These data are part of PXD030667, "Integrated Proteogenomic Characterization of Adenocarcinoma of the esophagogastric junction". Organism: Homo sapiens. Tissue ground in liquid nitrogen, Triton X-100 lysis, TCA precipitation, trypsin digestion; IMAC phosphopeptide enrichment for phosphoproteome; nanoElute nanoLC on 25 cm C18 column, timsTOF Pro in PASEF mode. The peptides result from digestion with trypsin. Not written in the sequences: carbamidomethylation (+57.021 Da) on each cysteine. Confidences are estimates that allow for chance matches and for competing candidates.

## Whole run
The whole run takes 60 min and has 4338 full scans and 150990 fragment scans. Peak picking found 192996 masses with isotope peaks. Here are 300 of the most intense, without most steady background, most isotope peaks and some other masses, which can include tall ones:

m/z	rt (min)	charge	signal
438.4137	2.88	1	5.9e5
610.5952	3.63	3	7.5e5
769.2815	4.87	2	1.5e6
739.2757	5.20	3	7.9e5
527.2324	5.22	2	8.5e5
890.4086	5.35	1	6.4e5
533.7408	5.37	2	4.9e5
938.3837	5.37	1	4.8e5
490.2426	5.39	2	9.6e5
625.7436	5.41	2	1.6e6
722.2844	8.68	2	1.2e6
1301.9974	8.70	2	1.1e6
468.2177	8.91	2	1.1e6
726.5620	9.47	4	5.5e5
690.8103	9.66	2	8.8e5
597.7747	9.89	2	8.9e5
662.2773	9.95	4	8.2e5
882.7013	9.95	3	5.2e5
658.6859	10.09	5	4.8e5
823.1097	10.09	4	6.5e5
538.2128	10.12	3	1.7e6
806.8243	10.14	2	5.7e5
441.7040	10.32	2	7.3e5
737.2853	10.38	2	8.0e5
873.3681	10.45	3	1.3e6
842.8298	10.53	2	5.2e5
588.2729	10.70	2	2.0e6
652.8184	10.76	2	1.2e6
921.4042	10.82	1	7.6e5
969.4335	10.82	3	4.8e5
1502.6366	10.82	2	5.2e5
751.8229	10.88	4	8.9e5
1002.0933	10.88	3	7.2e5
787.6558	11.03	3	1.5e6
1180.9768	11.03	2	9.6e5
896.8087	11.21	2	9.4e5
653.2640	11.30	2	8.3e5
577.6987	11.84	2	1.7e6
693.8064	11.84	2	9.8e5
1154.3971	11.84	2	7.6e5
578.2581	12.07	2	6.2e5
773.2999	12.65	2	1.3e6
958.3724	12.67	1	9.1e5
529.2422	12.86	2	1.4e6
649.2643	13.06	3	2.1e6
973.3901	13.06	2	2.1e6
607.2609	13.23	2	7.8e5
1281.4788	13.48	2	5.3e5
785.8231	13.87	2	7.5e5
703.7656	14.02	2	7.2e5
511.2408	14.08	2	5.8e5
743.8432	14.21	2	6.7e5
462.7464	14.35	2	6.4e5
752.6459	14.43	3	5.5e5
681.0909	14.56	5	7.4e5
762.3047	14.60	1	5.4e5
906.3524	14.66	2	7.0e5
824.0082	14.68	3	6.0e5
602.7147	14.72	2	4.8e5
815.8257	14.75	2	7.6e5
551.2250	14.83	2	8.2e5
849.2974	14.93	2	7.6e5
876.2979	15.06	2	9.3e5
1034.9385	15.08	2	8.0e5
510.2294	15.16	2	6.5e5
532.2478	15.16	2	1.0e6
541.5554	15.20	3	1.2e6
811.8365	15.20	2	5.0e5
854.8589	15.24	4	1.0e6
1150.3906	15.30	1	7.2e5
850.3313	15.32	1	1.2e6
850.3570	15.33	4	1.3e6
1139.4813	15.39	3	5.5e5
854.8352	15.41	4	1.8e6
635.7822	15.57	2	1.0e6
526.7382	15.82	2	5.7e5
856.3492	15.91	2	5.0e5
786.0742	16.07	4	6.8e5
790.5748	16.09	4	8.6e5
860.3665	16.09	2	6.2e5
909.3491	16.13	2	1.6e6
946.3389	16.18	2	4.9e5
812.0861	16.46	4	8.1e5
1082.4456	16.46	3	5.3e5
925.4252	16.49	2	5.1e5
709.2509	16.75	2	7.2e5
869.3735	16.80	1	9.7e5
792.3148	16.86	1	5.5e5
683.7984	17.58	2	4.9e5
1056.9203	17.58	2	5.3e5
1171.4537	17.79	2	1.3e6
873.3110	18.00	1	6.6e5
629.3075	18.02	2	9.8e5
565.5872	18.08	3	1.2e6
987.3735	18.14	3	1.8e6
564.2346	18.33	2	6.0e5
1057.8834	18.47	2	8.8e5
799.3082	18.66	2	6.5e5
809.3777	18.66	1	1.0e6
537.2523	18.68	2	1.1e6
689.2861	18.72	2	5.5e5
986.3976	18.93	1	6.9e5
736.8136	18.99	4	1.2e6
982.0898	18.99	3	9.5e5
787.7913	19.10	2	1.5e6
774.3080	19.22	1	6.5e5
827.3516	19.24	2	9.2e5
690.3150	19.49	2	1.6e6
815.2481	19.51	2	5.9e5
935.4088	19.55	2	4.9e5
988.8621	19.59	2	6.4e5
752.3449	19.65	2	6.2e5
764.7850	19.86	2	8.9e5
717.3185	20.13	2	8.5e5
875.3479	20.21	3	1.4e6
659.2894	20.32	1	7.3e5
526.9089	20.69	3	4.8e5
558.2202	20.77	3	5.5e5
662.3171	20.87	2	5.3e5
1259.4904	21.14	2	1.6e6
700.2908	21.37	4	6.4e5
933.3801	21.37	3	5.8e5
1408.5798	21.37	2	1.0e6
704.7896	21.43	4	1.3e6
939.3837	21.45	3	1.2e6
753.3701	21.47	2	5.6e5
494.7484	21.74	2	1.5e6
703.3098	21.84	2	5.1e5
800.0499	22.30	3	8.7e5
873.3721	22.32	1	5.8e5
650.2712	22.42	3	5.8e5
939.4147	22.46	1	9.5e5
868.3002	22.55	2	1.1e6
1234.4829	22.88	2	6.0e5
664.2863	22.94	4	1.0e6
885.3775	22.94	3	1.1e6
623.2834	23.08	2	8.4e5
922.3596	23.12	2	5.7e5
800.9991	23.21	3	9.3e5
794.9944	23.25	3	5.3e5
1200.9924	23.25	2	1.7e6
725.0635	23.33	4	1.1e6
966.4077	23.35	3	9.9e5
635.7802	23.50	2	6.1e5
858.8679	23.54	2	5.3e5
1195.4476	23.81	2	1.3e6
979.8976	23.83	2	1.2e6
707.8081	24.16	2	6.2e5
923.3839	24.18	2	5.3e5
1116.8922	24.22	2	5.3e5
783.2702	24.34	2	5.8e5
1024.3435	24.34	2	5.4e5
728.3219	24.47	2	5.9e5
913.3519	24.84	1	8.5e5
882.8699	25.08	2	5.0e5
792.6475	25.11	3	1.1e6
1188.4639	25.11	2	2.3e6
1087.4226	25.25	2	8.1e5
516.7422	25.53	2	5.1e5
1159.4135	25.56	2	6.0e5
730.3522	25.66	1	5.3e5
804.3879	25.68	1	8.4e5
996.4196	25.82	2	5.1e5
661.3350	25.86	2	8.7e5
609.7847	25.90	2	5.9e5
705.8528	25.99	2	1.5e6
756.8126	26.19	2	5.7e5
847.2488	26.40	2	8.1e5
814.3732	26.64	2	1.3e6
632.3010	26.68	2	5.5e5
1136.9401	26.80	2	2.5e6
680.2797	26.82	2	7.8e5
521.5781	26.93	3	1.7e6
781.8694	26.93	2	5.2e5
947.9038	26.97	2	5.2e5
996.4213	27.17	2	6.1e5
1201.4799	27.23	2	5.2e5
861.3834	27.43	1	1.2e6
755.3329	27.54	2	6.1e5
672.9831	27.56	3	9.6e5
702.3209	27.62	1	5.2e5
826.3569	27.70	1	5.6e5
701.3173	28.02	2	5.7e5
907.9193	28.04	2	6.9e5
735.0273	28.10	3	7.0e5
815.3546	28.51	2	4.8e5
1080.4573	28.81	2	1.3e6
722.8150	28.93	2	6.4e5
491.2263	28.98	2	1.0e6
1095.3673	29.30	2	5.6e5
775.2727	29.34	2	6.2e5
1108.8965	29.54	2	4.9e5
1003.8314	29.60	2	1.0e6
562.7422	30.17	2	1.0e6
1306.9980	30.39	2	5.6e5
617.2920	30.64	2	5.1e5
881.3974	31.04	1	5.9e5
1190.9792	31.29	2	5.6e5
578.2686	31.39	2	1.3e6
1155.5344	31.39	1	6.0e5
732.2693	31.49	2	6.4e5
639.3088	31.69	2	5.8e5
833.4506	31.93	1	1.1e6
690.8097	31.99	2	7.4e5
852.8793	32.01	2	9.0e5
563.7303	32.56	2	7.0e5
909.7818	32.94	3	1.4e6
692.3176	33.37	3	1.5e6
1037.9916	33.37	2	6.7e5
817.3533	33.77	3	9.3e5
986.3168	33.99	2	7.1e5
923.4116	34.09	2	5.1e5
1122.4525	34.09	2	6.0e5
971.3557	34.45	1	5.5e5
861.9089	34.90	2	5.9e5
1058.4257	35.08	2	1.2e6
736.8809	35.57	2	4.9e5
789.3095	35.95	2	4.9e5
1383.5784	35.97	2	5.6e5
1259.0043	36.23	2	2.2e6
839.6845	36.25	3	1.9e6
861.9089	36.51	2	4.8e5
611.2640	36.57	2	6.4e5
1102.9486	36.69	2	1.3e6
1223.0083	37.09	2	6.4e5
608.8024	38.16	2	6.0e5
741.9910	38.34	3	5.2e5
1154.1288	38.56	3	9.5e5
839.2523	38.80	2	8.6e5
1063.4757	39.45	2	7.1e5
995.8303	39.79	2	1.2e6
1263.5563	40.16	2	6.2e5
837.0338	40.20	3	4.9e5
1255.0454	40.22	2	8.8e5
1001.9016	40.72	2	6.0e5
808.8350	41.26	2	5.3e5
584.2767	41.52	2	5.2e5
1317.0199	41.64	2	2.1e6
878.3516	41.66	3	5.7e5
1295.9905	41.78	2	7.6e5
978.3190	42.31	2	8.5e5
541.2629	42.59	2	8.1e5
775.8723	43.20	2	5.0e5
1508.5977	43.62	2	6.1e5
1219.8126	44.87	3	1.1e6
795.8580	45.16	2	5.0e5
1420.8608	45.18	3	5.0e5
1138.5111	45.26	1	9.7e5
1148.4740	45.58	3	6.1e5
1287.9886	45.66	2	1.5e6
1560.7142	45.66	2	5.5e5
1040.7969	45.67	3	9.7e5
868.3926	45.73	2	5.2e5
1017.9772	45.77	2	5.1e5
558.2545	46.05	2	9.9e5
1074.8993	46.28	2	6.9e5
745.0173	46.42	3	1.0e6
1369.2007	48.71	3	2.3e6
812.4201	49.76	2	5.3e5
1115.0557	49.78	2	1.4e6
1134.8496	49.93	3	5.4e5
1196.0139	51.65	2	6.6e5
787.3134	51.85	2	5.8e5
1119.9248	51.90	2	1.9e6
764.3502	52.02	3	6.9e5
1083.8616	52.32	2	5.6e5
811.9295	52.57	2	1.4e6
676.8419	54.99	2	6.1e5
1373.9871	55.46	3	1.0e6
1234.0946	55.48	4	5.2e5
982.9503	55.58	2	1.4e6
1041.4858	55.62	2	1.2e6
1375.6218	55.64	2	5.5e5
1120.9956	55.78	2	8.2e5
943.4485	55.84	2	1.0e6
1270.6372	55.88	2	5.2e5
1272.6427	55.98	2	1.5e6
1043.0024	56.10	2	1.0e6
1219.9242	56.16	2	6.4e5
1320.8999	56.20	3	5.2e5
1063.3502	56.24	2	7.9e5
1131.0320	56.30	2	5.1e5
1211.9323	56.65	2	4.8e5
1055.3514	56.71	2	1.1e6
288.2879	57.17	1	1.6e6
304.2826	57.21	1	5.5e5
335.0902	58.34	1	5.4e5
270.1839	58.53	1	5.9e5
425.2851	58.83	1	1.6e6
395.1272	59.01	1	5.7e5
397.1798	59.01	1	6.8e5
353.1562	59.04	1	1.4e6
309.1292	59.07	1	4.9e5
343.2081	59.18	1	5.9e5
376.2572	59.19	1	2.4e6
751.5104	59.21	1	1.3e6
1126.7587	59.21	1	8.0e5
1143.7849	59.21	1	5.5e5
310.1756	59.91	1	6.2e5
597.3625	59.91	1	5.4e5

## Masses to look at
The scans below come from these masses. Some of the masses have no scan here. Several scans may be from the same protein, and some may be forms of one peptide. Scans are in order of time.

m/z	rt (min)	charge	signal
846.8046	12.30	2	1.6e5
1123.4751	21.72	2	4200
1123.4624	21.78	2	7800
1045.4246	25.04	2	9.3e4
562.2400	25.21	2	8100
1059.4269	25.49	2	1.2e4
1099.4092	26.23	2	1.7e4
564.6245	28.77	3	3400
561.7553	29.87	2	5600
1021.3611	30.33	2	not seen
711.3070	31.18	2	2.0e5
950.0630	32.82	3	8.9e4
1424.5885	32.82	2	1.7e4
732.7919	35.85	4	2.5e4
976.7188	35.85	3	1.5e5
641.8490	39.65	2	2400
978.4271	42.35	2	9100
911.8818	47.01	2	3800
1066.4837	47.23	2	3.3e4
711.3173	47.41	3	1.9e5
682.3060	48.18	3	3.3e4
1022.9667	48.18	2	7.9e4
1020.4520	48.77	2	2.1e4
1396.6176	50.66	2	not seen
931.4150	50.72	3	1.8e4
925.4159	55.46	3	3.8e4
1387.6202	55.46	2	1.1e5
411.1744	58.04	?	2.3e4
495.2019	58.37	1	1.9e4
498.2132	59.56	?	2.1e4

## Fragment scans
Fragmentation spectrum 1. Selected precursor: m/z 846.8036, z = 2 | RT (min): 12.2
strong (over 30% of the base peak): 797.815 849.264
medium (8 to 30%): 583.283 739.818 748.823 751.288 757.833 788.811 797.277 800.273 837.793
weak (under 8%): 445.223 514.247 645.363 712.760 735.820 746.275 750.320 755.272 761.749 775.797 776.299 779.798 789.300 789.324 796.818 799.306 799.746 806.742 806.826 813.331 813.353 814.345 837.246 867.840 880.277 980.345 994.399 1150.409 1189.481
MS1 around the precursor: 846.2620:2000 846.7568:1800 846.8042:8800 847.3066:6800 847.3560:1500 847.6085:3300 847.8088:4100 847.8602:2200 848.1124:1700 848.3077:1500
Hits:
1. IGHHS[Phospho]TS[Phospho]DDSSAYR [likely]
2. IGHHS[Phospho]T[Phospho]SDDSSAYR [long shot]
The site of the modification is ambiguous.
From: 2-oxoisovalerate dehydrogenase subunit alpha, mitochondrial (BCKDHA, P12694)
Fragment ions (top candidate): 797.815 precursor-H3PO4^2, 837.793 precursor-H2O^2, 583.283 y(5), 712.760 y(12)-H3PO4^2, 1150.409 y(10)-H3PO4, 445.223 b(4), 514.247 b(5)-H3PO4, 880.277 b(7), 813.331 y(7), 980.345 y(8), 761.749 y(12)^2

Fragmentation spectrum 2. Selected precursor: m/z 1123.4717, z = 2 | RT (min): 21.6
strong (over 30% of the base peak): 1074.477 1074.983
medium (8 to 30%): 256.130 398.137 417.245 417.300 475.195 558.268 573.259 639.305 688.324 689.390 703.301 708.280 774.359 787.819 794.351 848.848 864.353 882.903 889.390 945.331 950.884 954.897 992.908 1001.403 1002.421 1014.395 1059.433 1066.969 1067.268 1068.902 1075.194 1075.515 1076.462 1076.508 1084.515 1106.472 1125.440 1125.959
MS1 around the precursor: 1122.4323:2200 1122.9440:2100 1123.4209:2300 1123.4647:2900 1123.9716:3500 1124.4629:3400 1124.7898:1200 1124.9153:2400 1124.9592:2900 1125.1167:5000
Hits:
1. KDSNELSDS[Phospho]AGEEDSADLKR [toss-up]
From: ATPase MORC2 (MORC2, Q9Y6X9), if the peptide is right
Fragment ions: 1074.983 precursor-H3PO4^2 M+1, 1074.477 precursor-H3PO4^2, 689.390 y(6), 889.390 b(8), 774.359 b(7), 1059.433 y(19)^2, 992.908 y(18)-H2O^2

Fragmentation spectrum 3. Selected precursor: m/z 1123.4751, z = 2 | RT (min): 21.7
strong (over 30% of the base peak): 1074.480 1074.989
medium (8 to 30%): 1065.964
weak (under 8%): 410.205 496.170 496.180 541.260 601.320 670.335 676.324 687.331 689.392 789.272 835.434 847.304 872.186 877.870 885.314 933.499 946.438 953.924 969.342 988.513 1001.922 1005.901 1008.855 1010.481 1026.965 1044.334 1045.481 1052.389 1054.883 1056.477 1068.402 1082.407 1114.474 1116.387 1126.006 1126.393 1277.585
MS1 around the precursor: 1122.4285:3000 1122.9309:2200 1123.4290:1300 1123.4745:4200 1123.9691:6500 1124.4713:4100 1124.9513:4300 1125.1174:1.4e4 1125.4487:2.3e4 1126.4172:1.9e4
Hits:
1. KDSNELS[Phospho]DSAGEEDSADLKR [toss-up]
From: ATPase MORC2 (MORC2, Q9Y6X9), if the peptide is right
Fragment ions: 1074.989 precursor-H3PO4^2 M+1, 1074.480 precursor-H3PO4^2, 1114.474 precursor-H2O^2, 687.331 b(6), 1277.585 y(12), 969.342 b(8), 1045.481 y(9)-NH3, 1001.922 y(18)^2, 689.392 y(6)

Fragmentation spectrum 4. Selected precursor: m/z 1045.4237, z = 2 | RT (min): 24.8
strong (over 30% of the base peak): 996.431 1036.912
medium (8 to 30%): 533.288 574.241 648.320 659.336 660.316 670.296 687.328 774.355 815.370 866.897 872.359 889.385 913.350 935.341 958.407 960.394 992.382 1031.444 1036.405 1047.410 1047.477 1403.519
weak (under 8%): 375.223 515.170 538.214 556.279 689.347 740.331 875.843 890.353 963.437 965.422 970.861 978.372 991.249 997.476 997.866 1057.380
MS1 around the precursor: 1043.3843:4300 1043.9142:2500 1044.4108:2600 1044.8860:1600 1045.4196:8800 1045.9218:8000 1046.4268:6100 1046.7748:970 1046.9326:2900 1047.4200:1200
Hits:
1. KDSNELSDS[Phospho]AGEEDSADLK [near certain]
From: ATPase MORC2 (MORC2, Q9Y6X9)
Fragment ions: 996.431 precursor-H3PO4^2, 1036.912 precursor-NH3^2, 648.320 y(6), 687.328 b(6), 533.288 y(5), 574.241 b(5), 889.385 b(8), 774.355 b(7), 958.407 b(9)-H3PO4, 1036.405 precursor-H2O^2, 1403.519 y(13), 670.296 b(6)-NH3, 872.359 b(8)-NH3, 659.336 a(6), 375.223 y(3), 963.437 y(9)

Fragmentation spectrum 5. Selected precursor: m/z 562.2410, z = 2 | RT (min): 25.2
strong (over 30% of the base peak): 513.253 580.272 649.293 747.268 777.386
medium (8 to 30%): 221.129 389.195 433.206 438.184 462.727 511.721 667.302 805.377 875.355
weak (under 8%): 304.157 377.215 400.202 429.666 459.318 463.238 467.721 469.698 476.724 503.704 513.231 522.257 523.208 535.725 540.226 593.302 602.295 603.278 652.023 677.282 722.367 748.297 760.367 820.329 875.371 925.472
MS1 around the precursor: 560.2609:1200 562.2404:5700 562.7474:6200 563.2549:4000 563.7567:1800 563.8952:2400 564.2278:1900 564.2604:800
Hits:
1. TFKS[Phospho]FEER [near certain]
From: Tumor protein D53 (TPD52L1, Q16890)
Fragment ions: 777.386 y(6)-H3PO4, 513.253 precursor-H3PO4^2, 649.293 y(5)-H3PO4, 747.268 y(5), 580.272 y(4), 438.184 y(6)^2, 221.129 a(2), 511.721 y(7)^2, 389.195 y(6)-H3PO4^2, 462.727 y(7)-H3PO4^2, 433.206 y(3), 593.302 b(5)-H3PO4, 304.157 y(2), 875.371 y(6), 820.329 b(6), 377.215 b(3), 429.666 y(6)-NH3^2

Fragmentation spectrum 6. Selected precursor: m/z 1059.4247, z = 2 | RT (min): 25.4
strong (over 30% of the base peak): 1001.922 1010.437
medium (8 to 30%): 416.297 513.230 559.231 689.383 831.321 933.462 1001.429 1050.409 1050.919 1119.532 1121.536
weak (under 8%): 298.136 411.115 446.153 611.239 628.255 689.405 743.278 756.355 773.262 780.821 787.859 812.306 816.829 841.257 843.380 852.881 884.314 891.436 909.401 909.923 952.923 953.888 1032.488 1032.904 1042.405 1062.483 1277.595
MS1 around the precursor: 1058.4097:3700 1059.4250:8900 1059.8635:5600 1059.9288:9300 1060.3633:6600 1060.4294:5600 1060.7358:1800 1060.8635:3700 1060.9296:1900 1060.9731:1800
Hits:
1. DSNELS[Phospho]DSAGEEDSADLKR [near certain]
From: ATPase MORC2 (MORC2, Q9Y6X9)
Fragment ions: 1010.437 precursor-H3PO4^2, 1001.922 y(18)^2, 1050.919 precursor-NH3^2, 416.297 y(3), 1119.532 y(10), 933.462 y(8), 1050.409 precursor-H2O^2, 559.231 b(5), 446.153 b(4), 1277.595 y(12), 952.923 y(18)-H3PO4^2, 787.859 y(15)-H3PO4^2, 628.255 b(6)-H3PO4, 743.278 b(7)-H3PO4, 841.257 b(7), 689.405 y(6), 909.401 y(17)-H3PO4^2

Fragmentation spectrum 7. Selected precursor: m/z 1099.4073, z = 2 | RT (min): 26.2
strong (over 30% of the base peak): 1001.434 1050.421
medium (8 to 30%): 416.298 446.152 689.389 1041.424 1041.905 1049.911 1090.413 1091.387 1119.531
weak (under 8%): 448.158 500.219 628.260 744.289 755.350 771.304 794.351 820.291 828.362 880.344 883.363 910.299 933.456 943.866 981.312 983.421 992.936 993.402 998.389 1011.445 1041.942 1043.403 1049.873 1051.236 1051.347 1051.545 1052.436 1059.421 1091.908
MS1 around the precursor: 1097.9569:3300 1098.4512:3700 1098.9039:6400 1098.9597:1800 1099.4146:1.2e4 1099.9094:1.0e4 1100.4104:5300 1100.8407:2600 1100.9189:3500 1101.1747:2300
Compared with scan 6, the neutral mass is about 79.97 Da heavier. The peaks in common include scan 6's b(4), y(3), y(6), y(8) and y(10). Shifted by that mass, divided by the ion's charge: that scan's y(18)^2 to 1041.905.
Hits:
1. DSNELS[Phospho]DS[Phospho]AGEEDSADLKR [near certain]
From: ATPase MORC2 (MORC2, Q9Y6X9)
Fragment ions: 1050.421 precursor-H3PO4^2, 1041.905 y(18)^2, 446.152 b(4), 689.389 y(6), 1090.413 precursor-H2O^2, 1119.531 y(10), 416.298 y(3), 628.260 b(6)-H3PO4, 933.456 y(8), 998.389 y(17)^2, 820.291 y(14)^2, 910.299 b(8)-H3PO4, 771.304 y(14)-H3PO4^2, 981.312 b(9)-H3PO4

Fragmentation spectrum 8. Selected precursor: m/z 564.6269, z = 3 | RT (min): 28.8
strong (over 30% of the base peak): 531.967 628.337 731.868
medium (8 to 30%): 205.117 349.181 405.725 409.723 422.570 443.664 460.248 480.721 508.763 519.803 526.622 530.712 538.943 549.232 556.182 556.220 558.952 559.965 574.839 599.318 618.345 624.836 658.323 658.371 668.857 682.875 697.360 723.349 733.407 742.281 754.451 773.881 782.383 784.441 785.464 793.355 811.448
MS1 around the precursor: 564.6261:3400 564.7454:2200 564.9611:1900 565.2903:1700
Hits:
1. KTESPIKLS[Phospho]PATPSR [near certain]
From: ATPase MORC2 (MORC2, Q9Y6X9)
Fragment ions: 628.337 y(6), 531.967 precursor-H3PO4^3, 731.868 y(13)^2, 558.952 precursor-NH3^3, 733.407 y(14)-H3PO4^2, 782.383 y(14)^2, 773.881 y(14)-NH3^2, 697.360 y(7)-H3PO4, 460.248 y(4), 723.349 y(13)-NH3^2, 784.441 b(7), 574.839 y(11)-H3PO4^2, 618.345 b(12)-H3PO4^2, 682.875 y(13)-H3PO4^2, 658.323 b(12)-H2O^2, 405.725 y(8)-H3PO4^2, 349.181 y(7)-H3PO4^2

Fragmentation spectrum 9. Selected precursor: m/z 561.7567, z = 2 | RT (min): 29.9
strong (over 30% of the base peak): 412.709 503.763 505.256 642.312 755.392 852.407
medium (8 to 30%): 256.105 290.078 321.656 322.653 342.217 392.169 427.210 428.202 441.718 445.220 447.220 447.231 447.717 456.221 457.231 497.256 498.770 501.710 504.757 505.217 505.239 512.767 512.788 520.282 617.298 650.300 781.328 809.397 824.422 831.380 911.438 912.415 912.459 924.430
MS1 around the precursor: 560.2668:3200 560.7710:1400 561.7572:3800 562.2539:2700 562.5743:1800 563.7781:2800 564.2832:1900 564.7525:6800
Hits:
1. ISS[Phospho]IHLCGR [very likely]
From: Cysteine protease ATG4D (ATG4D, Q86TL0)
Fragment ions: 412.709 y(7)-H3PO4^2, 642.312 y(5), 755.392 y(6), 505.256 y(4), 456.221 y(8)-H3PO4^2, 824.422 y(7)-H3PO4, 911.438 y(8)-H3PO4, 505.217 y(8)^2, 321.656 y(5)^2, 512.767 precursor-H3PO4^2, 520.282 b(5)-H3PO4, 392.169 y(3)

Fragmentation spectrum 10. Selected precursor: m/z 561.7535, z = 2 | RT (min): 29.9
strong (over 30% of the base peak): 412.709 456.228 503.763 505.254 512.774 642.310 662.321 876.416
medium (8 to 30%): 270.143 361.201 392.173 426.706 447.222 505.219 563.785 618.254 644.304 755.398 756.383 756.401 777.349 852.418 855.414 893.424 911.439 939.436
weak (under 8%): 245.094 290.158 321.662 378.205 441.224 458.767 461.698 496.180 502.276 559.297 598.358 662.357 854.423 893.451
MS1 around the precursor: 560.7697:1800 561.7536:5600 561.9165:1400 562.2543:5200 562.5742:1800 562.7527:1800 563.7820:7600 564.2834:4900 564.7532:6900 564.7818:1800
The same precursor as scan 9 and at about the same time. Recurring here: scan 9's y(3), y(4), y(5), y(5)^2, y(6) and y(8)^2.
Hits:
1. ISS[Phospho]IHLCGR [very likely]
From: Cysteine protease ATG4D (ATG4D, Q86TL0)
Fragment ions: 642.310 y(5), 412.709 y(7)-H3PO4^2, 505.254 y(4), 512.774 precursor-H3PO4^2, 456.228 y(8)-H3PO4^2, 392.173 y(3), 505.219 y(8)^2, 911.439 y(8)-H3PO4, 755.398 y(6), 270.143 b(3)-H3PO4, 618.254 b(5), 378.205 y(6)^2, 461.698 y(7)^2, 321.662 y(5)^2

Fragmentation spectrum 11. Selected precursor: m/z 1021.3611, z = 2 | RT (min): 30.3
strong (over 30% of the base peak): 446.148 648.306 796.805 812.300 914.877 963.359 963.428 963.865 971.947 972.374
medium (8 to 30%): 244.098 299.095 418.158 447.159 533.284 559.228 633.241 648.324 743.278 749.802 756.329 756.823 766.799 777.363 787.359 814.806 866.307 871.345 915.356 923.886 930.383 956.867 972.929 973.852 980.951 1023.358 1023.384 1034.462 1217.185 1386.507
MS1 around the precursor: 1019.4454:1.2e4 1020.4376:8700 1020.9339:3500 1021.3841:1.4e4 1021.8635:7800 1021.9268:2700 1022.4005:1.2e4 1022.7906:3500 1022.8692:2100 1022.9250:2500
Relative to scan 4, this peptide measures about 48.13 Da lighter. Shared peaks include that scan's y(5), y(6) and y(9).
Hits:
1. DSNELS[Phospho]DS[Phospho]AGEEDSADLK [near certain]
From: ATPase MORC2 (MORC2, Q9Y6X9)
Fragment ions: 963.428 y(9), 972.374 precursor-H3PO4^2, 446.148 b(4), 963.865 y(17)^2, 914.877 y(17)-H3PO4^2, 871.345 y(16)-H3PO4^2, 559.228 b(5), 533.284 y(5), 743.278 b(7)-H3PO4, 648.324 y(6), 299.095 b(3)-H2O, 749.802 y(14)-H3PO4^2, 1034.462 y(10), 418.158 a(4), 777.363 y(7)

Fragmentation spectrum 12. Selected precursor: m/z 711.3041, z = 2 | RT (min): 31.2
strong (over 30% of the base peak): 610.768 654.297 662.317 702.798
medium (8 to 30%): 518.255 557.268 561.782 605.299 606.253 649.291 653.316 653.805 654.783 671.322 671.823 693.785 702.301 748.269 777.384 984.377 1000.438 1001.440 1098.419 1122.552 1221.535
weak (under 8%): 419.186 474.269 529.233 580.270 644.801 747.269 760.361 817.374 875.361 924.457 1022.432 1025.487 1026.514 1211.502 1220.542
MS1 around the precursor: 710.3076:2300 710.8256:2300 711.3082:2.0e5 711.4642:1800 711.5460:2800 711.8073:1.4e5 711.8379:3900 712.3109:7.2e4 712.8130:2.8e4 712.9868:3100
Compared with scan 5, the neutral mass is about 298.13 Da heavier. The peaks in common include scan 5's y(4), y(5) and y(6).
Hits:
1. NSPTFKS[Phospho]FEER [near certain]
From: Tumor protein D53 (TPD52L1, Q16890)
Fragment ions: 662.317 precursor-H3PO4^2, 610.768 y(9)^2, 702.798 precursor-NH3^2, 561.782 y(9)-H3PO4^2, 702.301 precursor-H2O^2, 649.291 y(5)-H3PO4, 777.384 y(6)-H3PO4, 1122.552 y(9)-H3PO4, 605.299 y(10)-H3PO4^2, 1221.535 y(9) M+1, 1022.432 y(7), 875.361 y(6), 1220.542 y(9), 924.457 y(7)-H3PO4, 474.269 int PTFK, 747.269 y(5), 580.270 y(4), 529.233 b(5)-H2O

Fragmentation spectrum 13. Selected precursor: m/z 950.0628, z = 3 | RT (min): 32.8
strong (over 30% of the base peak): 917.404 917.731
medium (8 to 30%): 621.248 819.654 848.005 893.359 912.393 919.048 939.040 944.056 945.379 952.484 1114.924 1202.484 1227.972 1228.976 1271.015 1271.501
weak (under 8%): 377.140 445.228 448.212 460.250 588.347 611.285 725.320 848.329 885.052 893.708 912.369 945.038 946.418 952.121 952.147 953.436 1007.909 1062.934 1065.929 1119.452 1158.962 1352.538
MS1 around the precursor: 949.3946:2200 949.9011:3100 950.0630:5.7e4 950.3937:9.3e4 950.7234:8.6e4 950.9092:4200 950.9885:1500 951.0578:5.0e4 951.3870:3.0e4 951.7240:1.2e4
Hits:
1. IGHHSTSDDSSAY[Phospho]RSVDEVNYWDK [long shot]
2. IGHHSTS[Phospho]DDSSAYRSVDEVNYWDK [long shot]
3. IGHHSTSDDSSAYRS[Phospho]VDEVNYWDK [long shot]
4. IGHHSTSDDS[Phospho]SAYRSVDEVNYWDK [long shot]
The site of the modification is ambiguous.
From: 2-oxoisovalerate dehydrogenase subunit alpha, mitochondrial (BCKDHA, P12694), if the peptide is right
Fragment ions (top candidate): 917.731 precursor-H3PO4^3 M+1, 917.404 precursor-H3PO4^3, 944.056 precursor-H2O^3, 1202.484 y(20)^2, 893.359 y(22)^3, 1271.015 y(21)^2, 725.320 y(5), 445.228 b(4), 448.212 y(3), 1119.452 b(20)^2, 1158.962 y(19)^2, 953.436 y(7), 912.369 y(23)^3, 611.285 y(4)

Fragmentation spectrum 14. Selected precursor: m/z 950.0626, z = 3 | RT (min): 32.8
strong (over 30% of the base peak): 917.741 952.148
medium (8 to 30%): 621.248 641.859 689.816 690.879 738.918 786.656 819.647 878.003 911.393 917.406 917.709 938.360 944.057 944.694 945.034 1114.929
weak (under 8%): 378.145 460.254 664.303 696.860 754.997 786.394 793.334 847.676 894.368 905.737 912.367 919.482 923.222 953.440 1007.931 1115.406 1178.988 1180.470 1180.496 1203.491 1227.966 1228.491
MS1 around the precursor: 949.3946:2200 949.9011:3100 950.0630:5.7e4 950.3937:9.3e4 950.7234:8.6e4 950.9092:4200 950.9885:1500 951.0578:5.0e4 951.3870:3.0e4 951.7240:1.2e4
Hits:
1. IGHHS[Phospho]TSDDSSAYRSVDEVNYWDK [long shot]
2. IGHHSTS[Phospho]DDSSAYRSVDEVNYWDK [long shot]
3. IGHHSTSDDSSAYRS[Phospho]VDEVNYWDK [long shot]
4. IGHHSTSDDSSAY[Phospho]RSVDEVNYWDK [long shot]
The site of the modification is ambiguous.
From: 2-oxoisovalerate dehydrogenase subunit alpha, mitochondrial (BCKDHA, P12694), if the peptide is right
Fragment ions (top candidate): 917.741 precursor-H3PO4^3 M+1, 917.406 precursor-H3PO4^3, 944.057 precursor-H2O^3, 912.367 y(23)^3, 953.440 y(7), 847.676 y(21)^3

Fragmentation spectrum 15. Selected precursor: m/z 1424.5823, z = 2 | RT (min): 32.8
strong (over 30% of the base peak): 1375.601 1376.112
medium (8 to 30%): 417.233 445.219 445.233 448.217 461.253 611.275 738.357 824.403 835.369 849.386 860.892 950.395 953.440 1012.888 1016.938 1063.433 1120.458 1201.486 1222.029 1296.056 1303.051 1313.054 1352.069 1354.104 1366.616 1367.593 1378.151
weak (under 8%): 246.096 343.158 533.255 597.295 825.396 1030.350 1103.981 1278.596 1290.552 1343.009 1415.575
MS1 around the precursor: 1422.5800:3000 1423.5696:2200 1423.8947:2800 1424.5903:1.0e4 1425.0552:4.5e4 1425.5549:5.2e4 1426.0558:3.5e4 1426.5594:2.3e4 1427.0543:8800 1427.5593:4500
Hits:
1. IGHHSTSDDSSAYRS[Phospho]VDEVNYWDK [long shot]
2. IGHHSTSDDS[Phospho]SAYRSVDEVNYWDK [long shot]
3. IGHHSTSDDSS[Phospho]AYRSVDEVNYWDK [long shot]
The site of the modification is ambiguous.
From: 2-oxoisovalerate dehydrogenase subunit alpha, mitochondrial (BCKDHA, P12694)
Fragment ions (top candidate): 1376.112 precursor-H3PO4^2 M+1, 1375.601 precursor-H3PO4^2, 950.395 b(9), 835.369 b(8), 953.440 y(7), 445.233 b(4), 824.403 y(6), 417.233 a(4), 611.275 y(4), 1222.029 y(21)-H3PO4^2, 448.217 y(3), 1012.888 b(18)^2, 1415.575 precursor-H2O^2, 1290.552 y(22)-H3PO4^2, 1343.009 b(23)-NH3^2

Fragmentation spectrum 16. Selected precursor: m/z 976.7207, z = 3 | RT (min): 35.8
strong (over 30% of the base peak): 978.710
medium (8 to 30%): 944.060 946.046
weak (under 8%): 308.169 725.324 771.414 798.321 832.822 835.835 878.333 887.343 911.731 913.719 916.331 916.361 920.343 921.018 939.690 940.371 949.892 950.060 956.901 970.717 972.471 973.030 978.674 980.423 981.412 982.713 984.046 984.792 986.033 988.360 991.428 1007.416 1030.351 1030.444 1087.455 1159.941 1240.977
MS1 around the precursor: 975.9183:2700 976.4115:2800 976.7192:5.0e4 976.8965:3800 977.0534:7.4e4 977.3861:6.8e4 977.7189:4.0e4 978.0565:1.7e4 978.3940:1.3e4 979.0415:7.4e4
Hits:
1. IGHHS[Phospho]TSDDSSAYRS[Phospho]VDEVNYWDK [long shot]
2. IGHHSTS[Phospho]DDSSAYRS[Phospho]VDEVNYWDK [long shot]
3. IGHHS[Phospho]TSDDS[Phospho]SAYRSVDEVNYWDK [long shot]
4. IGHHS[Phospho]TSDDSS[Phospho]AYRSVDEVNYWDK [long shot]
The site of the modification is ambiguous.
From: 2-oxoisovalerate dehydrogenase subunit alpha, mitochondrial (BCKDHA, P12694), if the peptide is right
Fragment ions (top candidate): 944.060 precursor-H3PO4^3, 970.717 precursor-H2O^3, 725.324 y(5), 1030.351 b(9), 988.360 b(17)^2, 1007.416 y(16)^2, 1240.977 b(21)^2, 949.892 y(15)^2, 308.169 b(3)

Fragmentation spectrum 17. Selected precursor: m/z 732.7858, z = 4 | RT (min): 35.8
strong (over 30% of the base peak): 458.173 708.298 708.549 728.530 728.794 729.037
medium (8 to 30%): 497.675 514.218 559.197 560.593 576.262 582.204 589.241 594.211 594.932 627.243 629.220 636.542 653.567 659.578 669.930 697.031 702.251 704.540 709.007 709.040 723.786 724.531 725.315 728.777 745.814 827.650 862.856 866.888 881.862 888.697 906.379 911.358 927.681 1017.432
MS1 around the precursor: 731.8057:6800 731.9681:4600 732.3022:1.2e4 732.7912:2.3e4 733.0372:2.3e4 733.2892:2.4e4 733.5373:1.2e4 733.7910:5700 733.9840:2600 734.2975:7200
Hits:
1. IGHHS[Phospho]TSDDSSAYRS[Phospho]VDEVNYWDK [long shot]
2. IGHHS[Phospho]TSDDSSAY[Phospho]RSVDEVNYWDK [long shot]
3. IGHHSTS[Phospho]DDSSAYRS[Phospho]VDEVNYWDK [long shot]
4. IGHHSTS[Phospho]DDSSAY[Phospho]RSVDEVNYWDK [long shot]
The site of the modification is ambiguous.
From: 2-oxoisovalerate dehydrogenase subunit alpha, mitochondrial (BCKDHA, P12694), if the peptide is right
Fragment ions (top candidate): 708.549 precursor-H3PO4^4 M+1, 708.298 precursor-H3PO4^4, 458.173 b(8)^2, 728.530 precursor-NH3^4, 725.315 y(5), 906.379 y(14)^2, 702.251 b(18)^3, 881.862 b(16)-H3PO4^2, 589.241 b(12)-H3PO4^2, 862.856 y(13)^2, 827.650 b(21)^3, 594.211 b(5)-H2O, 745.814 y(11)^2, 559.197 b(10)^2, 629.220 b(12)-H2O^2, 728.777 precursor-NH3^4 M+1

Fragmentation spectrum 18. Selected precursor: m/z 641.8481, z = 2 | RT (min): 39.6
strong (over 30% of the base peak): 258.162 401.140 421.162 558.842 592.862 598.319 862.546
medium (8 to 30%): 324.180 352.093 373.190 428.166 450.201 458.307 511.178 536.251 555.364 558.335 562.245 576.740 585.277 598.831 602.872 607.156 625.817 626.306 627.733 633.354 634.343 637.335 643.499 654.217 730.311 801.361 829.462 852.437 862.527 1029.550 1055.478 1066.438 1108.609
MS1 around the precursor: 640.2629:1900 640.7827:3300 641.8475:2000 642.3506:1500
Hits:
1. PRS[Phospho]PPLPAVIR [near certain]
From: ATPase MORC2 (MORC2, Q9Y6X9)
Fragment ions: 862.546 y(8), 592.862 precursor-H3PO4^2, 421.162 b(3), 555.364 y(5), 1029.550 y(9), 633.354 precursor-NH3^2, 1108.609 b(10), 458.307 y(4)

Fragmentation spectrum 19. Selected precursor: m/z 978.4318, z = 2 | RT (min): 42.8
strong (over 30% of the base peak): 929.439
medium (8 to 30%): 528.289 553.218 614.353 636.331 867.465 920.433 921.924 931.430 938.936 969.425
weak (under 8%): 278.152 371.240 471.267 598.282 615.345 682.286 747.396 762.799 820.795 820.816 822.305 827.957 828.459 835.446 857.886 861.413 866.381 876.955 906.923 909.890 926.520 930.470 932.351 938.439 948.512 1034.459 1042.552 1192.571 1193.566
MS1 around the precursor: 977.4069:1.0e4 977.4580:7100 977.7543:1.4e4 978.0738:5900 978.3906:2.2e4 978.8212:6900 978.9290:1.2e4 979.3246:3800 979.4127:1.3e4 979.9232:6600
Hits: none found

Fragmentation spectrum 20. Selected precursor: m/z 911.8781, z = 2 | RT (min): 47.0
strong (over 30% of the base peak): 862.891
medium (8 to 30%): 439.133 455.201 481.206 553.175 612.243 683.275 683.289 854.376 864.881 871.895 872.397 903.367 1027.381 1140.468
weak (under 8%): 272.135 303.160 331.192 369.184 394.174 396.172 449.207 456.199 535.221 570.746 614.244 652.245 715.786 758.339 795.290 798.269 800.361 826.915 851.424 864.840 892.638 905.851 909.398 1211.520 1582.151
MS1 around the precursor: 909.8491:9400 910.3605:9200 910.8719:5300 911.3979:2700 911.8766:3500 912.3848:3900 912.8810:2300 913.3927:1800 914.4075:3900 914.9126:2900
Hits:
1. RDS[Phospho]NPFTEIAMSSCK [near certain]
From: Small conductance calcium-activated potassium channel protein 3 (KCNN3, Q9UGI6)
Fragment ions: 862.891 precursor-H3PO4^2, 612.243 y(5), 903.367 precursor-NH3^2, 455.201 b(4)-H3PO4, 683.289 y(6), 481.206 y(4), 1140.468 b(9), 553.175 b(4), 1027.381 b(8), 439.133 b(3), 272.135 b(2), 394.174 y(3), 800.361 b(7)-H3PO4

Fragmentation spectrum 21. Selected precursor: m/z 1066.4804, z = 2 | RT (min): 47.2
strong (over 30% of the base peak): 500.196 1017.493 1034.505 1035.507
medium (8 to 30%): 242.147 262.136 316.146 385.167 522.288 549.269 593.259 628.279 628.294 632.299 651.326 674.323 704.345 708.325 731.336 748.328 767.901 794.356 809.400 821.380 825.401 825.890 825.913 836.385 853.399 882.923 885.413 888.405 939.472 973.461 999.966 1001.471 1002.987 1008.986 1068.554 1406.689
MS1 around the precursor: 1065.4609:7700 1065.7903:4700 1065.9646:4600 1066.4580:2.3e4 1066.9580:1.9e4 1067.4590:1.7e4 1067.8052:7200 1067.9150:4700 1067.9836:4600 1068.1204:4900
Hits:
1. S[Phospho]SLDDKPQFPGASAEFIDK [likely]
2. SS[Phospho]LDDKPQFPGASAEFIDK [long shot]
The site of the modification is ambiguous.
From: 2-oxoisovalerate dehydrogenase subunit alpha, mitochondrial (BCKDHA, P12694)
Fragment ions (top candidate): 1017.493 precursor-H3PO4^2, 1035.507 y(10) M+1, 1034.505 y(10), 500.196 b(5)-H3PO4, 939.472 y(17)^2, 767.901 y(14)^2, 385.167 b(4)-H3PO4, 853.399 b(8)-H3PO4, 628.294 b(6)-H3PO4, 522.288 y(4), 825.401 y(15)^2, 809.400 y(7), 262.136 y(2), 1406.689 y(13), 882.923 y(16)^2, 651.326 y(5), 549.269 b(10)-H3PO4^2, 704.345 y(6)-H2O, 316.146 int SLD

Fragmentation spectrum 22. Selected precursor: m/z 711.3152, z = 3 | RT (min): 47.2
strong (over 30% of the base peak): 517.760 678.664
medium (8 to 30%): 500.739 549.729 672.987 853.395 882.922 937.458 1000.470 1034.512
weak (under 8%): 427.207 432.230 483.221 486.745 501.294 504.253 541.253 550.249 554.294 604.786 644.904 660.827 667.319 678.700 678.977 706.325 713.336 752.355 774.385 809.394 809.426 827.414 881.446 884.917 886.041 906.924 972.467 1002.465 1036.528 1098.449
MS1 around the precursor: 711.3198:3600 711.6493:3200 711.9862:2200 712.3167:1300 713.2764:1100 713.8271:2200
Hits:
1. S[Phospho]SLDDKPQFPGASAEFIDK [toss-up]
2. SS[Phospho]LDDKPQFPGASAEFIDK [long shot]
The site of the modification is ambiguous.
From: 2-oxoisovalerate dehydrogenase subunit alpha, mitochondrial (BCKDHA, P12694)
Fragment ions (top candidate): 678.664 precursor-H3PO4^3, 517.760 y(10)^2, 1034.512 y(10), 1000.470 b(9)-H3PO4, 882.922 y(16)^2, 937.458 y(9), 500.739 b(9)-H3PO4^2, 853.395 b(8)-H3PO4, 549.729 b(9)^2, 809.394 y(7), 1098.449 b(9), 427.207 b(8)-H3PO4^2

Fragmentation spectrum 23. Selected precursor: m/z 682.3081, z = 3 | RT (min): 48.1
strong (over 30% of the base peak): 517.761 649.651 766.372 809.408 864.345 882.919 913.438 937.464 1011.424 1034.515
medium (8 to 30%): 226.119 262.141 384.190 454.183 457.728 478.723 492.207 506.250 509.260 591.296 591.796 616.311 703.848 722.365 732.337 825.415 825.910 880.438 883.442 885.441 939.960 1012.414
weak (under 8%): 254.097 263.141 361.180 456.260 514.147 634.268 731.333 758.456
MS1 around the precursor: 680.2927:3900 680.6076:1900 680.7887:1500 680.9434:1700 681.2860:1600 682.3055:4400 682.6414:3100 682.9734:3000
Hits:
1. S[Phospho]LDDKPQFPGASAEFIDK [near certain]
From: 2-oxoisovalerate dehydrogenase subunit alpha, mitochondrial (BCKDHA, P12694)
Fragment ions: 517.761 y(10)^2, 1034.515 y(10), 882.919 y(16)^2, 937.464 y(9), 766.372 b(7)-H3PO4, 913.438 b(8)-H3PO4, 809.408 y(7), 1011.424 b(8), 649.651 precursor-H3PO4^3, 864.345 b(7), 880.438 y(8), 825.910 y(15)^2 M+1, 825.415 y(15)^2, 591.296 y(11)^2, 384.190 int PGASA, 722.365 y(6), 703.848 y(13)^2, 226.119 int PQ, 262.141 y(2)

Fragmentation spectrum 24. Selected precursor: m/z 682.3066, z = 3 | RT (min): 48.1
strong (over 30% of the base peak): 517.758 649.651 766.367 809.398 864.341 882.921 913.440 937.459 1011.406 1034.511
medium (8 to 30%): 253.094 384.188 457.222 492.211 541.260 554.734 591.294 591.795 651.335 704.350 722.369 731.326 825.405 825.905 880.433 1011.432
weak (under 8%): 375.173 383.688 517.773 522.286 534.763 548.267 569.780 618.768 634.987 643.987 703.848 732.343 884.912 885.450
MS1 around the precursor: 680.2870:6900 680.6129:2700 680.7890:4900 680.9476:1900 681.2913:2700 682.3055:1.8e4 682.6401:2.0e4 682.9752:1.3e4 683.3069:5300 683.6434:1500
The same precursor as scan 23 and at about the same time. The peaks in common include that scan's y(8), y(9), y(10), y(10)^2, y(11)^2, y(13)^2, y(15)^2 and y(16)^2.
Hits:
1. S[Phospho]LDDKPQFPGASAEFIDK [near certain]
From: 2-oxoisovalerate dehydrogenase subunit alpha, mitochondrial (BCKDHA, P12694)
Fragment ions: 517.758 y(10)^2, 1034.511 y(10), 649.651 precursor-H3PO4^3, 913.440 b(8)-H3PO4, 809.398 y(7), 864.341 b(7), 937.459 y(9), 1011.406 b(8), 766.367 b(7)-H3PO4, 882.921 y(16)^2, 651.335 y(5), 880.433 y(8), 722.369 y(6), 825.905 y(15)^2 M+1, 554.734 b(9)^2, 704.350 y(6)-H2O, 825.405 y(15)^2, 457.222 b(8)-H3PO4^2, 541.260 b(5)-H3PO4, 384.188 int PGASA, 591.294 y(11)^2, 253.094 a(2), 569.780 b(11)-H3PO4^2, 383.688 b(7)-H3PO4^2, 522.286 y(4), 703.848 y(13)^2, 618.768 b(11)^2

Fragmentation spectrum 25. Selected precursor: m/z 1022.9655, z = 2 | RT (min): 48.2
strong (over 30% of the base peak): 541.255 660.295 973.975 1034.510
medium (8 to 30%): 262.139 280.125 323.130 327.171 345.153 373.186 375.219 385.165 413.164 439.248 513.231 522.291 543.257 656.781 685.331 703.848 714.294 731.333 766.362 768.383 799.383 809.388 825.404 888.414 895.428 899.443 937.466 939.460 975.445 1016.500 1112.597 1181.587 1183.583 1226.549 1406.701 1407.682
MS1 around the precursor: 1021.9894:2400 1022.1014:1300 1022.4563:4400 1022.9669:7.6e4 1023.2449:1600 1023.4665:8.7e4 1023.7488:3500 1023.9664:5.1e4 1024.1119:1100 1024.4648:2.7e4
Same neutral mass as scan 23, in a different charge state and at about the same time. The peaks in common include that scan's y(2), y(9), y(10), y(13)^2 and y(15)^2.
Hits:
1. S[Phospho]LDDKPQFPGASAEFIDK [near certain]
From: 2-oxoisovalerate dehydrogenase subunit alpha, mitochondrial (BCKDHA, P12694)
Fragment ions: 1034.510 y(10), 973.975 precursor-H3PO4^2, 541.255 b(5)-H3PO4, 413.164 b(4)-H3PO4, 522.291 y(4), 766.362 b(7)-H3PO4, 1406.701 y(13), 825.404 y(15)^2, 703.848 y(13)^2, 375.219 y(3), 513.231 int PGASAE, 373.186 int PQF, 939.460 y(17)^2, 937.466 y(9), 1181.587 y(11), 809.388 y(7), 262.139 y(2), 1016.500 y(10)-H2O

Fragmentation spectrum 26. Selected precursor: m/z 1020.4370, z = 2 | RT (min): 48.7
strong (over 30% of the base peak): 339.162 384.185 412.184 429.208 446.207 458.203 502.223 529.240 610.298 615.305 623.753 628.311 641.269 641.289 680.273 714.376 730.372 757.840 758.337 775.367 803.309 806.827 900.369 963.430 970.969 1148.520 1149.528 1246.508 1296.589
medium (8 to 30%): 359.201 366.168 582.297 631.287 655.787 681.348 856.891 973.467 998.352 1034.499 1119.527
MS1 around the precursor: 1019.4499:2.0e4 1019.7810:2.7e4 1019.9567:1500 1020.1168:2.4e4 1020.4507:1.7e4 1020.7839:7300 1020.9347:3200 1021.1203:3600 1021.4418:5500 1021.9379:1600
Hits:
1. VGGTNPNGGS[Phospho]FEEVLSSTAH [very likely]
From: Tumor protein D53 (TPD52L1, Q16890)
Fragment ions: 615.305 y(6), 502.223 y(5), 714.376 y(7), 429.208 b(5), 412.184 b(5)-NH3, 1119.527 y(10)

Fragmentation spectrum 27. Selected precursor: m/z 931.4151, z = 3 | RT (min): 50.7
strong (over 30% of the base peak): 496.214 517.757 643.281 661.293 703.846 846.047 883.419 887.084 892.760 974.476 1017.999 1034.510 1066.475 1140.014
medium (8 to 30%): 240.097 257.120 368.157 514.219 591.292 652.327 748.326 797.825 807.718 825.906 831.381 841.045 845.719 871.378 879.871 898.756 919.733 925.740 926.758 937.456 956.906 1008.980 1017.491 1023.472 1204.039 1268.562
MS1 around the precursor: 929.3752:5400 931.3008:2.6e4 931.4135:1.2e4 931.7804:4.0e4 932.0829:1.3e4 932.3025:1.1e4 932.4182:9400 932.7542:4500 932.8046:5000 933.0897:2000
Hits:
1. QQQ[Deamidated]QFSS[Phospho]LDDKPQFPGASAEFIDK [toss-up]
2. Q[Deamidated]QQQFSS[Phospho]LDDKPQFPGASAEFIDK [long shot]
3. QQQQ[Deamidated]FSS[Phospho]LDDKPQFPGASAEFIDK [long shot]
From: 2-oxoisovalerate dehydrogenase subunit alpha, mitochondrial (BCKDHA, P12694)
Fragment ions (top candidate): 1034.510 y(10), 661.293 b(5), 1140.014 y(20)^2, 703.846 y(13)^2, 643.281 b(5)-H2O, 846.047 y(22)^3, 1066.475 y(19)^2, 517.757 y(10)^2, 496.214 b(4)-H2O, 368.157 b(3)-H2O, 591.292 y(11)^2, 1268.562 y(22)^2, 925.740 precursor-NH3^3, 879.871 b(14)^2, 257.120 b(2), 797.825 b(13)-NH3^2, 748.326 b(6), 1204.039 y(21)^2, 937.456 y(9), 240.097 b(2)-NH3, 898.756 precursor-H3PO4^3, 514.219 b(4), 1017.491 y(10)-NH3, 956.906 b(16)^2

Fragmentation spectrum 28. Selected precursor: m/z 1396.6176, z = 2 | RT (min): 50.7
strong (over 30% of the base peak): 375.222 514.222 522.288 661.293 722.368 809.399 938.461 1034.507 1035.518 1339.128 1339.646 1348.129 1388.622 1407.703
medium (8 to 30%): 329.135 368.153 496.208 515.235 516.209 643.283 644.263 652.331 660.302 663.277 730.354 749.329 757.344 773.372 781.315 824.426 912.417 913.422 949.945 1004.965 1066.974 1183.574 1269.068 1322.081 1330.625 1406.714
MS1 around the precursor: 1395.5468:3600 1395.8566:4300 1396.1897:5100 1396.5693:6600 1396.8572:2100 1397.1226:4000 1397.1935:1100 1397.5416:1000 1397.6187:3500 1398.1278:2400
Hits:
1. Q[Deamidated]QQQFS[Phospho]SLDDKPQFPGASAEFIDK [long shot]
2. QQ[Deamidated]QQFS[Phospho]SLDDKPQFPGASAEFIDK [long shot]
3. QQQ[Deamidated]QFS[Phospho]SLDDKPQFPGASAEFIDK [long shot]
4. QQQQ[Deamidated]FS[Phospho]SLDDKPQFPGASAEFIDK [long shot]
From: 2-oxoisovalerate dehydrogenase subunit alpha, mitochondrial (BCKDHA, P12694)
Fragment ions (top candidate): 661.293 b(5), 1035.518 y(10) M+1, 1034.507 y(10), 514.222 b(4), 809.399 y(7), 522.288 y(4), 375.222 y(3), 722.368 y(6), 496.208 b(4)-H2O, 368.153 b(3)-H2O, 643.283 b(5)-H2O, 757.344 b(13)-H3PO4^2, 644.263 b(5)-NH3

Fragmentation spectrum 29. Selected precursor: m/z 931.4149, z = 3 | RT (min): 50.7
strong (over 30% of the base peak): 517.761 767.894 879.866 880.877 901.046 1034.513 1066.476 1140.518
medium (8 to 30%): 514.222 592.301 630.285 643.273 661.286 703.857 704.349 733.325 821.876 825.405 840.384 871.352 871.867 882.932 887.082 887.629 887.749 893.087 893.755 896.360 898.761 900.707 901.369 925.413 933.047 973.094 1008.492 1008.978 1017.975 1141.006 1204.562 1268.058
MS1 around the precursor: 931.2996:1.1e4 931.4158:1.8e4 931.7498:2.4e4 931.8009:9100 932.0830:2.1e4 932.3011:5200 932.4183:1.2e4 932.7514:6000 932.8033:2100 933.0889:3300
Hits:
1. QQ[Deamidated]QQFSS[Phospho]LDDKPQFPGASAEFIDK [long shot]
2. Q[Deamidated]QQQFSS[Phospho]LDDKPQFPGASAEFIDK [long shot]
3. QQQ[Deamidated]QFSS[Phospho]LDDKPQFPGASAEFIDK [long shot]
4. QQQQ[Deamidated]FSS[Phospho]LDDKPQFPGASAEFIDK [long shot]
From: 2-oxoisovalerate dehydrogenase subunit alpha, mitochondrial (BCKDHA, P12694), if the peptide is right
Fragment ions (top candidate): 1034.513 y(10), 1066.476 y(19)^2, 517.761 y(10)^2, 879.866 b(14)^2, 767.894 y(14)^2, 643.273 b(5)-H2O, 925.413 precursor-H2O^3, 882.932 y(16)^2, 1268.058 y(22)^2, 514.222 b(4), 704.349 y(6)-H2O, 825.405 y(15)^2, 898.761 precursor-H3PO4^3, 661.286 b(5), 871.352 b(14)-NH3^2, 703.857 y(13)^2

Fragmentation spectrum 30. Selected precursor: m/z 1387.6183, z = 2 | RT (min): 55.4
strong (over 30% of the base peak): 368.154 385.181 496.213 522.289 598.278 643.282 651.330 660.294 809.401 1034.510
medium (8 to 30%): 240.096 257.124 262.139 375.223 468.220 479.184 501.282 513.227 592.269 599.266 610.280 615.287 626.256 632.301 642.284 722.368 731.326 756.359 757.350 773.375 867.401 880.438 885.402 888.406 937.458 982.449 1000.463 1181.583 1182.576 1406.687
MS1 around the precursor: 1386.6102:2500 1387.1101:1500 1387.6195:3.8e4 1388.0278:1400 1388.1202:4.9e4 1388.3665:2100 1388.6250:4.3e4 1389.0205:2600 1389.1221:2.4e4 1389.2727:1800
Relative to scan 25, the neutral mass is about 729.31 Da heavier. The peaks in common include that scan's y(2), y(3), y(4), y(7), y(9), y(10), y(11) and y(13).
Hits:
1. [Gln->pyro-Glu]-QQQQFSS[Phospho]LDDKPQFPGASAEFIDK [toss-up]
2. [Gln->pyro-Glu]-QQQQFS[Phospho]SLDDKPQFPGASAEFIDK [toss-up]
The site of the modification is ambiguous.
From: 2-oxoisovalerate dehydrogenase subunit alpha, mitochondrial (BCKDHA, P12694)
Fragment ions (top candidate): 1034.510 y(10), 496.213 b(4), 643.282 b(5), 368.154 b(3), 385.181 int QQQ, 522.289 y(4), 809.401 y(7), 651.330 y(5), 513.227 int PGASAE, 240.096 b(2), 479.184 b(4)-NH3, 722.368 y(6), 937.458 y(9), 1406.687 y(13), 375.223 y(3), 615.287 a(5), 262.139 y(2), 468.220 a(4), 257.124 int QQ, 626.256 b(5)-NH3, 1181.583 y(11), 501.282 int KPQF, 880.438 y(8)

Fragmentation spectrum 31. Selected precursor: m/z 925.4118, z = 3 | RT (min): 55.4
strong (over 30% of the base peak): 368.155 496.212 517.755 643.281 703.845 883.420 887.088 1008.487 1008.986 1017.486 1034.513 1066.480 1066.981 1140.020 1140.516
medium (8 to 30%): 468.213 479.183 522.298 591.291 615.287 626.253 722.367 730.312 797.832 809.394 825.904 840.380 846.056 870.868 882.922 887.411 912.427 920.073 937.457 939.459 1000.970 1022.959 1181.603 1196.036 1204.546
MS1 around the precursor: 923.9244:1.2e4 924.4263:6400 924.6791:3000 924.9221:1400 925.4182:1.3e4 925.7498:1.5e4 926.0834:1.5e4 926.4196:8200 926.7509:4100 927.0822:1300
Against scan 25, this peptide measures about 729.30 Da heavier. Recurring here: scan 25's y(4), y(7), y(9), y(10), y(13)^2 and y(17)^2.
Hits:
1. [Gln->pyro-Glu]-QQQQFSS[Phospho]LDDKPQFPGASAEFIDK [near certain]
From: 2-oxoisovalerate dehydrogenase subunit alpha, mitochondrial (BCKDHA, P12694)
Fragment ions: 1034.513 y(10), 643.281 b(5), 496.212 b(4), 1066.981 y(19)^2 M+1, 1140.516 y(20)^2 M+1, 368.155 b(3), 703.845 y(13)^2, 883.420 y(16)^2 M+1, 517.755 y(10)^2, 1066.480 y(19)^2, 1140.020 y(20)^2, 1017.486 y(10)-NH3, 912.427 b(8)-H3PO4, 870.868 b(14)^2, 937.457 y(9), 722.367 y(6), 730.312 b(6), 591.291 y(11)^2, 882.922 y(16)^2, 939.459 y(17)^2, 615.287 a(5), 479.183 b(4)-NH3, 809.394 y(7), 522.298 y(4), 1022.959 y(18)^2, 626.253 b(5)-NH3

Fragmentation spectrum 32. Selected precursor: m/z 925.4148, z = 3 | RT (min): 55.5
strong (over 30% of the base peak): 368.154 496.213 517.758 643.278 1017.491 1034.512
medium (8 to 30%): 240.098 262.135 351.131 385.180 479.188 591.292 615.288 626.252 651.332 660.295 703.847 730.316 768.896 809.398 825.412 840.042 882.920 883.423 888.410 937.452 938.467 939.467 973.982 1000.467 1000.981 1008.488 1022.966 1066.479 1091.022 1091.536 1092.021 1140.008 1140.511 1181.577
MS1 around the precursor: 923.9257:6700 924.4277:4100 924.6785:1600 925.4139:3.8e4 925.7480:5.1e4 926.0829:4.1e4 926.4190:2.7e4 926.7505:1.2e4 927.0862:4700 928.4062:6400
The same precursor as scan 31 and at about the same time. Shared peaks include that scan's y(10)^2, y(11)^2, y(13)^2, y(16)^2, y(17)^2, y(18)^2, y(19)^2 and y(20)^2.
Hits:
1. [Gln->pyro-Glu]-QQQQFSS[Phospho]LDDKPQFPGASAEFIDK [near certain]
From: 2-oxoisovalerate dehydrogenase subunit alpha, mitochondrial (BCKDHA, P12694)
Fragment ions: 1034.512 y(10), 496.213 b(4), 517.758 y(10)^2, 643.278 b(5), 1017.491 y(10)-NH3, 368.154 b(3), 385.180 int QQQ, 703.847 y(13)^2, 937.452 y(9), 883.423 y(16)^2 M+1, 1140.511 y(20)^2 M+1, 351.131 b(3)-NH3, 479.188 b(4)-NH3, 591.292 y(11)^2, 1066.479 y(19)^2, 1181.577 y(11), 730.316 b(6), 939.467 y(17)^2, 973.982 y(18)-H3PO4^2, 240.098 b(2), 809.398 y(7), 626.252 b(5)-NH3, 882.920 y(16)^2, 1022.966 y(18)^2, 651.332 y(5), 1140.008 y(20)^2, 825.412 y(15)^2, 262.135 y(2), 615.288 a(5), 1091.022 y(20)-H3PO4^2

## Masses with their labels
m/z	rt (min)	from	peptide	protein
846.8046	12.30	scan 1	IGHHS[Phospho]TS[Phospho]DDSSAYR (site uncertain)	BCKDHA
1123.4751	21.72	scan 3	KDSNELS[Phospho]DSAGEEDSADLKR (uncertain)	MORC2, if the peptide is right
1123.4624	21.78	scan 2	KDSNELSDS[Phospho]AGEEDSADLKR (uncertain)	MORC2, if the peptide is right
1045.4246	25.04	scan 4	KDSNELSDS[Phospho]AGEEDSADLK	MORC2
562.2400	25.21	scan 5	TFKS[Phospho]FEER	TPD52L1
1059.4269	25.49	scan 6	DSNELS[Phospho]DSAGEEDSADLKR	MORC2
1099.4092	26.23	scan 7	DSNELS[Phospho]DS[Phospho]AGEEDSADLKR	MORC2
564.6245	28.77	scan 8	KTESPIKLS[Phospho]PATPSR	MORC2
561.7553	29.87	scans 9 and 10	ISS[Phospho]IHLCGR	ATG4D
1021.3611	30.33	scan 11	DSNELS[Phospho]DS[Phospho]AGEEDSADLK	MORC2
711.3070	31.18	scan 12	NSPTFKS[Phospho]FEER	TPD52L1
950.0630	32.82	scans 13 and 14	IGHHSTSDDSSAY[Phospho]RSVDEVNYWDK (only a guess)	BCKDHA, if the peptide is right
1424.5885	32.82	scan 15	IGHHSTSDDSSAYRS[Phospho]VDEVNYWDK (site uncertain)	BCKDHA
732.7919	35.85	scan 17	IGHHS[Phospho]TSDDSSAYRS[Phospho]VDEVNYWDK (only a guess)	BCKDHA, if the peptide is right
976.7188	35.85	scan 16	IGHHS[Phospho]TSDDSSAYRS[Phospho]VDEVNYWDK (only a guess)	BCKDHA, if the peptide is right
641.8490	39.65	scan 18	PRS[Phospho]PPLPAVIR	MORC2
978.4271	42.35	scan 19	unknown	-
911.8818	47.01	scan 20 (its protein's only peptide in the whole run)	RDS[Phospho]NPFTEIAMSSCK	KCNN3 (rests on one peptide)
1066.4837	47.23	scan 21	S[Phospho]SLDDKPQFPGASAEFIDK (site uncertain)	BCKDHA
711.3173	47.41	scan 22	S[Phospho]SLDDKPQFPGASAEFIDK (site uncertain)	BCKDHA
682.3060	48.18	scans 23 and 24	S[Phospho]LDDKPQFPGASAEFIDK	BCKDHA
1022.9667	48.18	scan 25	S[Phospho]LDDKPQFPGASAEFIDK	BCKDHA
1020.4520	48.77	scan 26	VGGTNPNGGS[Phospho]FEEVLSSTAH	TPD52L1
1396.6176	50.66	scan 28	Q[Deamidated]QQQFS[Phospho]SLDDKPQFPGASAEFIDK (uncertain)	BCKDHA
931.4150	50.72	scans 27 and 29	QQQ[Deamidated]QFSS[Phospho]LDDKPQFPGASAEFIDK (uncertain)	BCKDHA
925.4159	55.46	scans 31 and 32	[Gln->pyro-Glu]-QQQQFSS[Phospho]LDDKPQFPGASAEFIDK	BCKDHA
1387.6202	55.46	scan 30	[Gln->pyro-Glu]-QQQQFSS[Phospho]LDDKPQFPGASAEFIDK (site uncertain)	BCKDHA
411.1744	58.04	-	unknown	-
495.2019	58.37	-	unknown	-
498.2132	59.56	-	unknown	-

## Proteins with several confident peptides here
- Scans 1, 15, 21, 22, 23, 24, 25, 27, 28, 30, 31 and 32: 5 peptides of 2-oxoisovalerate dehydrogenase subunit alpha, mitochondrial (BCKDHA, P12694). These scans cover residues 41-64 and 333-356 of its 445 residues. Scans 13, 14, 16, 17 and 29 may belong here too.
- Scans 4, 6, 7, 8, 11 and 18: 5 peptides of ATPase MORC2 (MORC2, Q9Y6X9). These scans cover residues 613-623, 722-736 and 771-790 of its 1032 residues. Scans 2 and 3 may belong here too.
- Scans 5, 12 and 26: 3 peptides of Tumor protein D53 (TPD52L1, Q16890). These scans cover residues 143-153 and 165-184 of its 204 residues.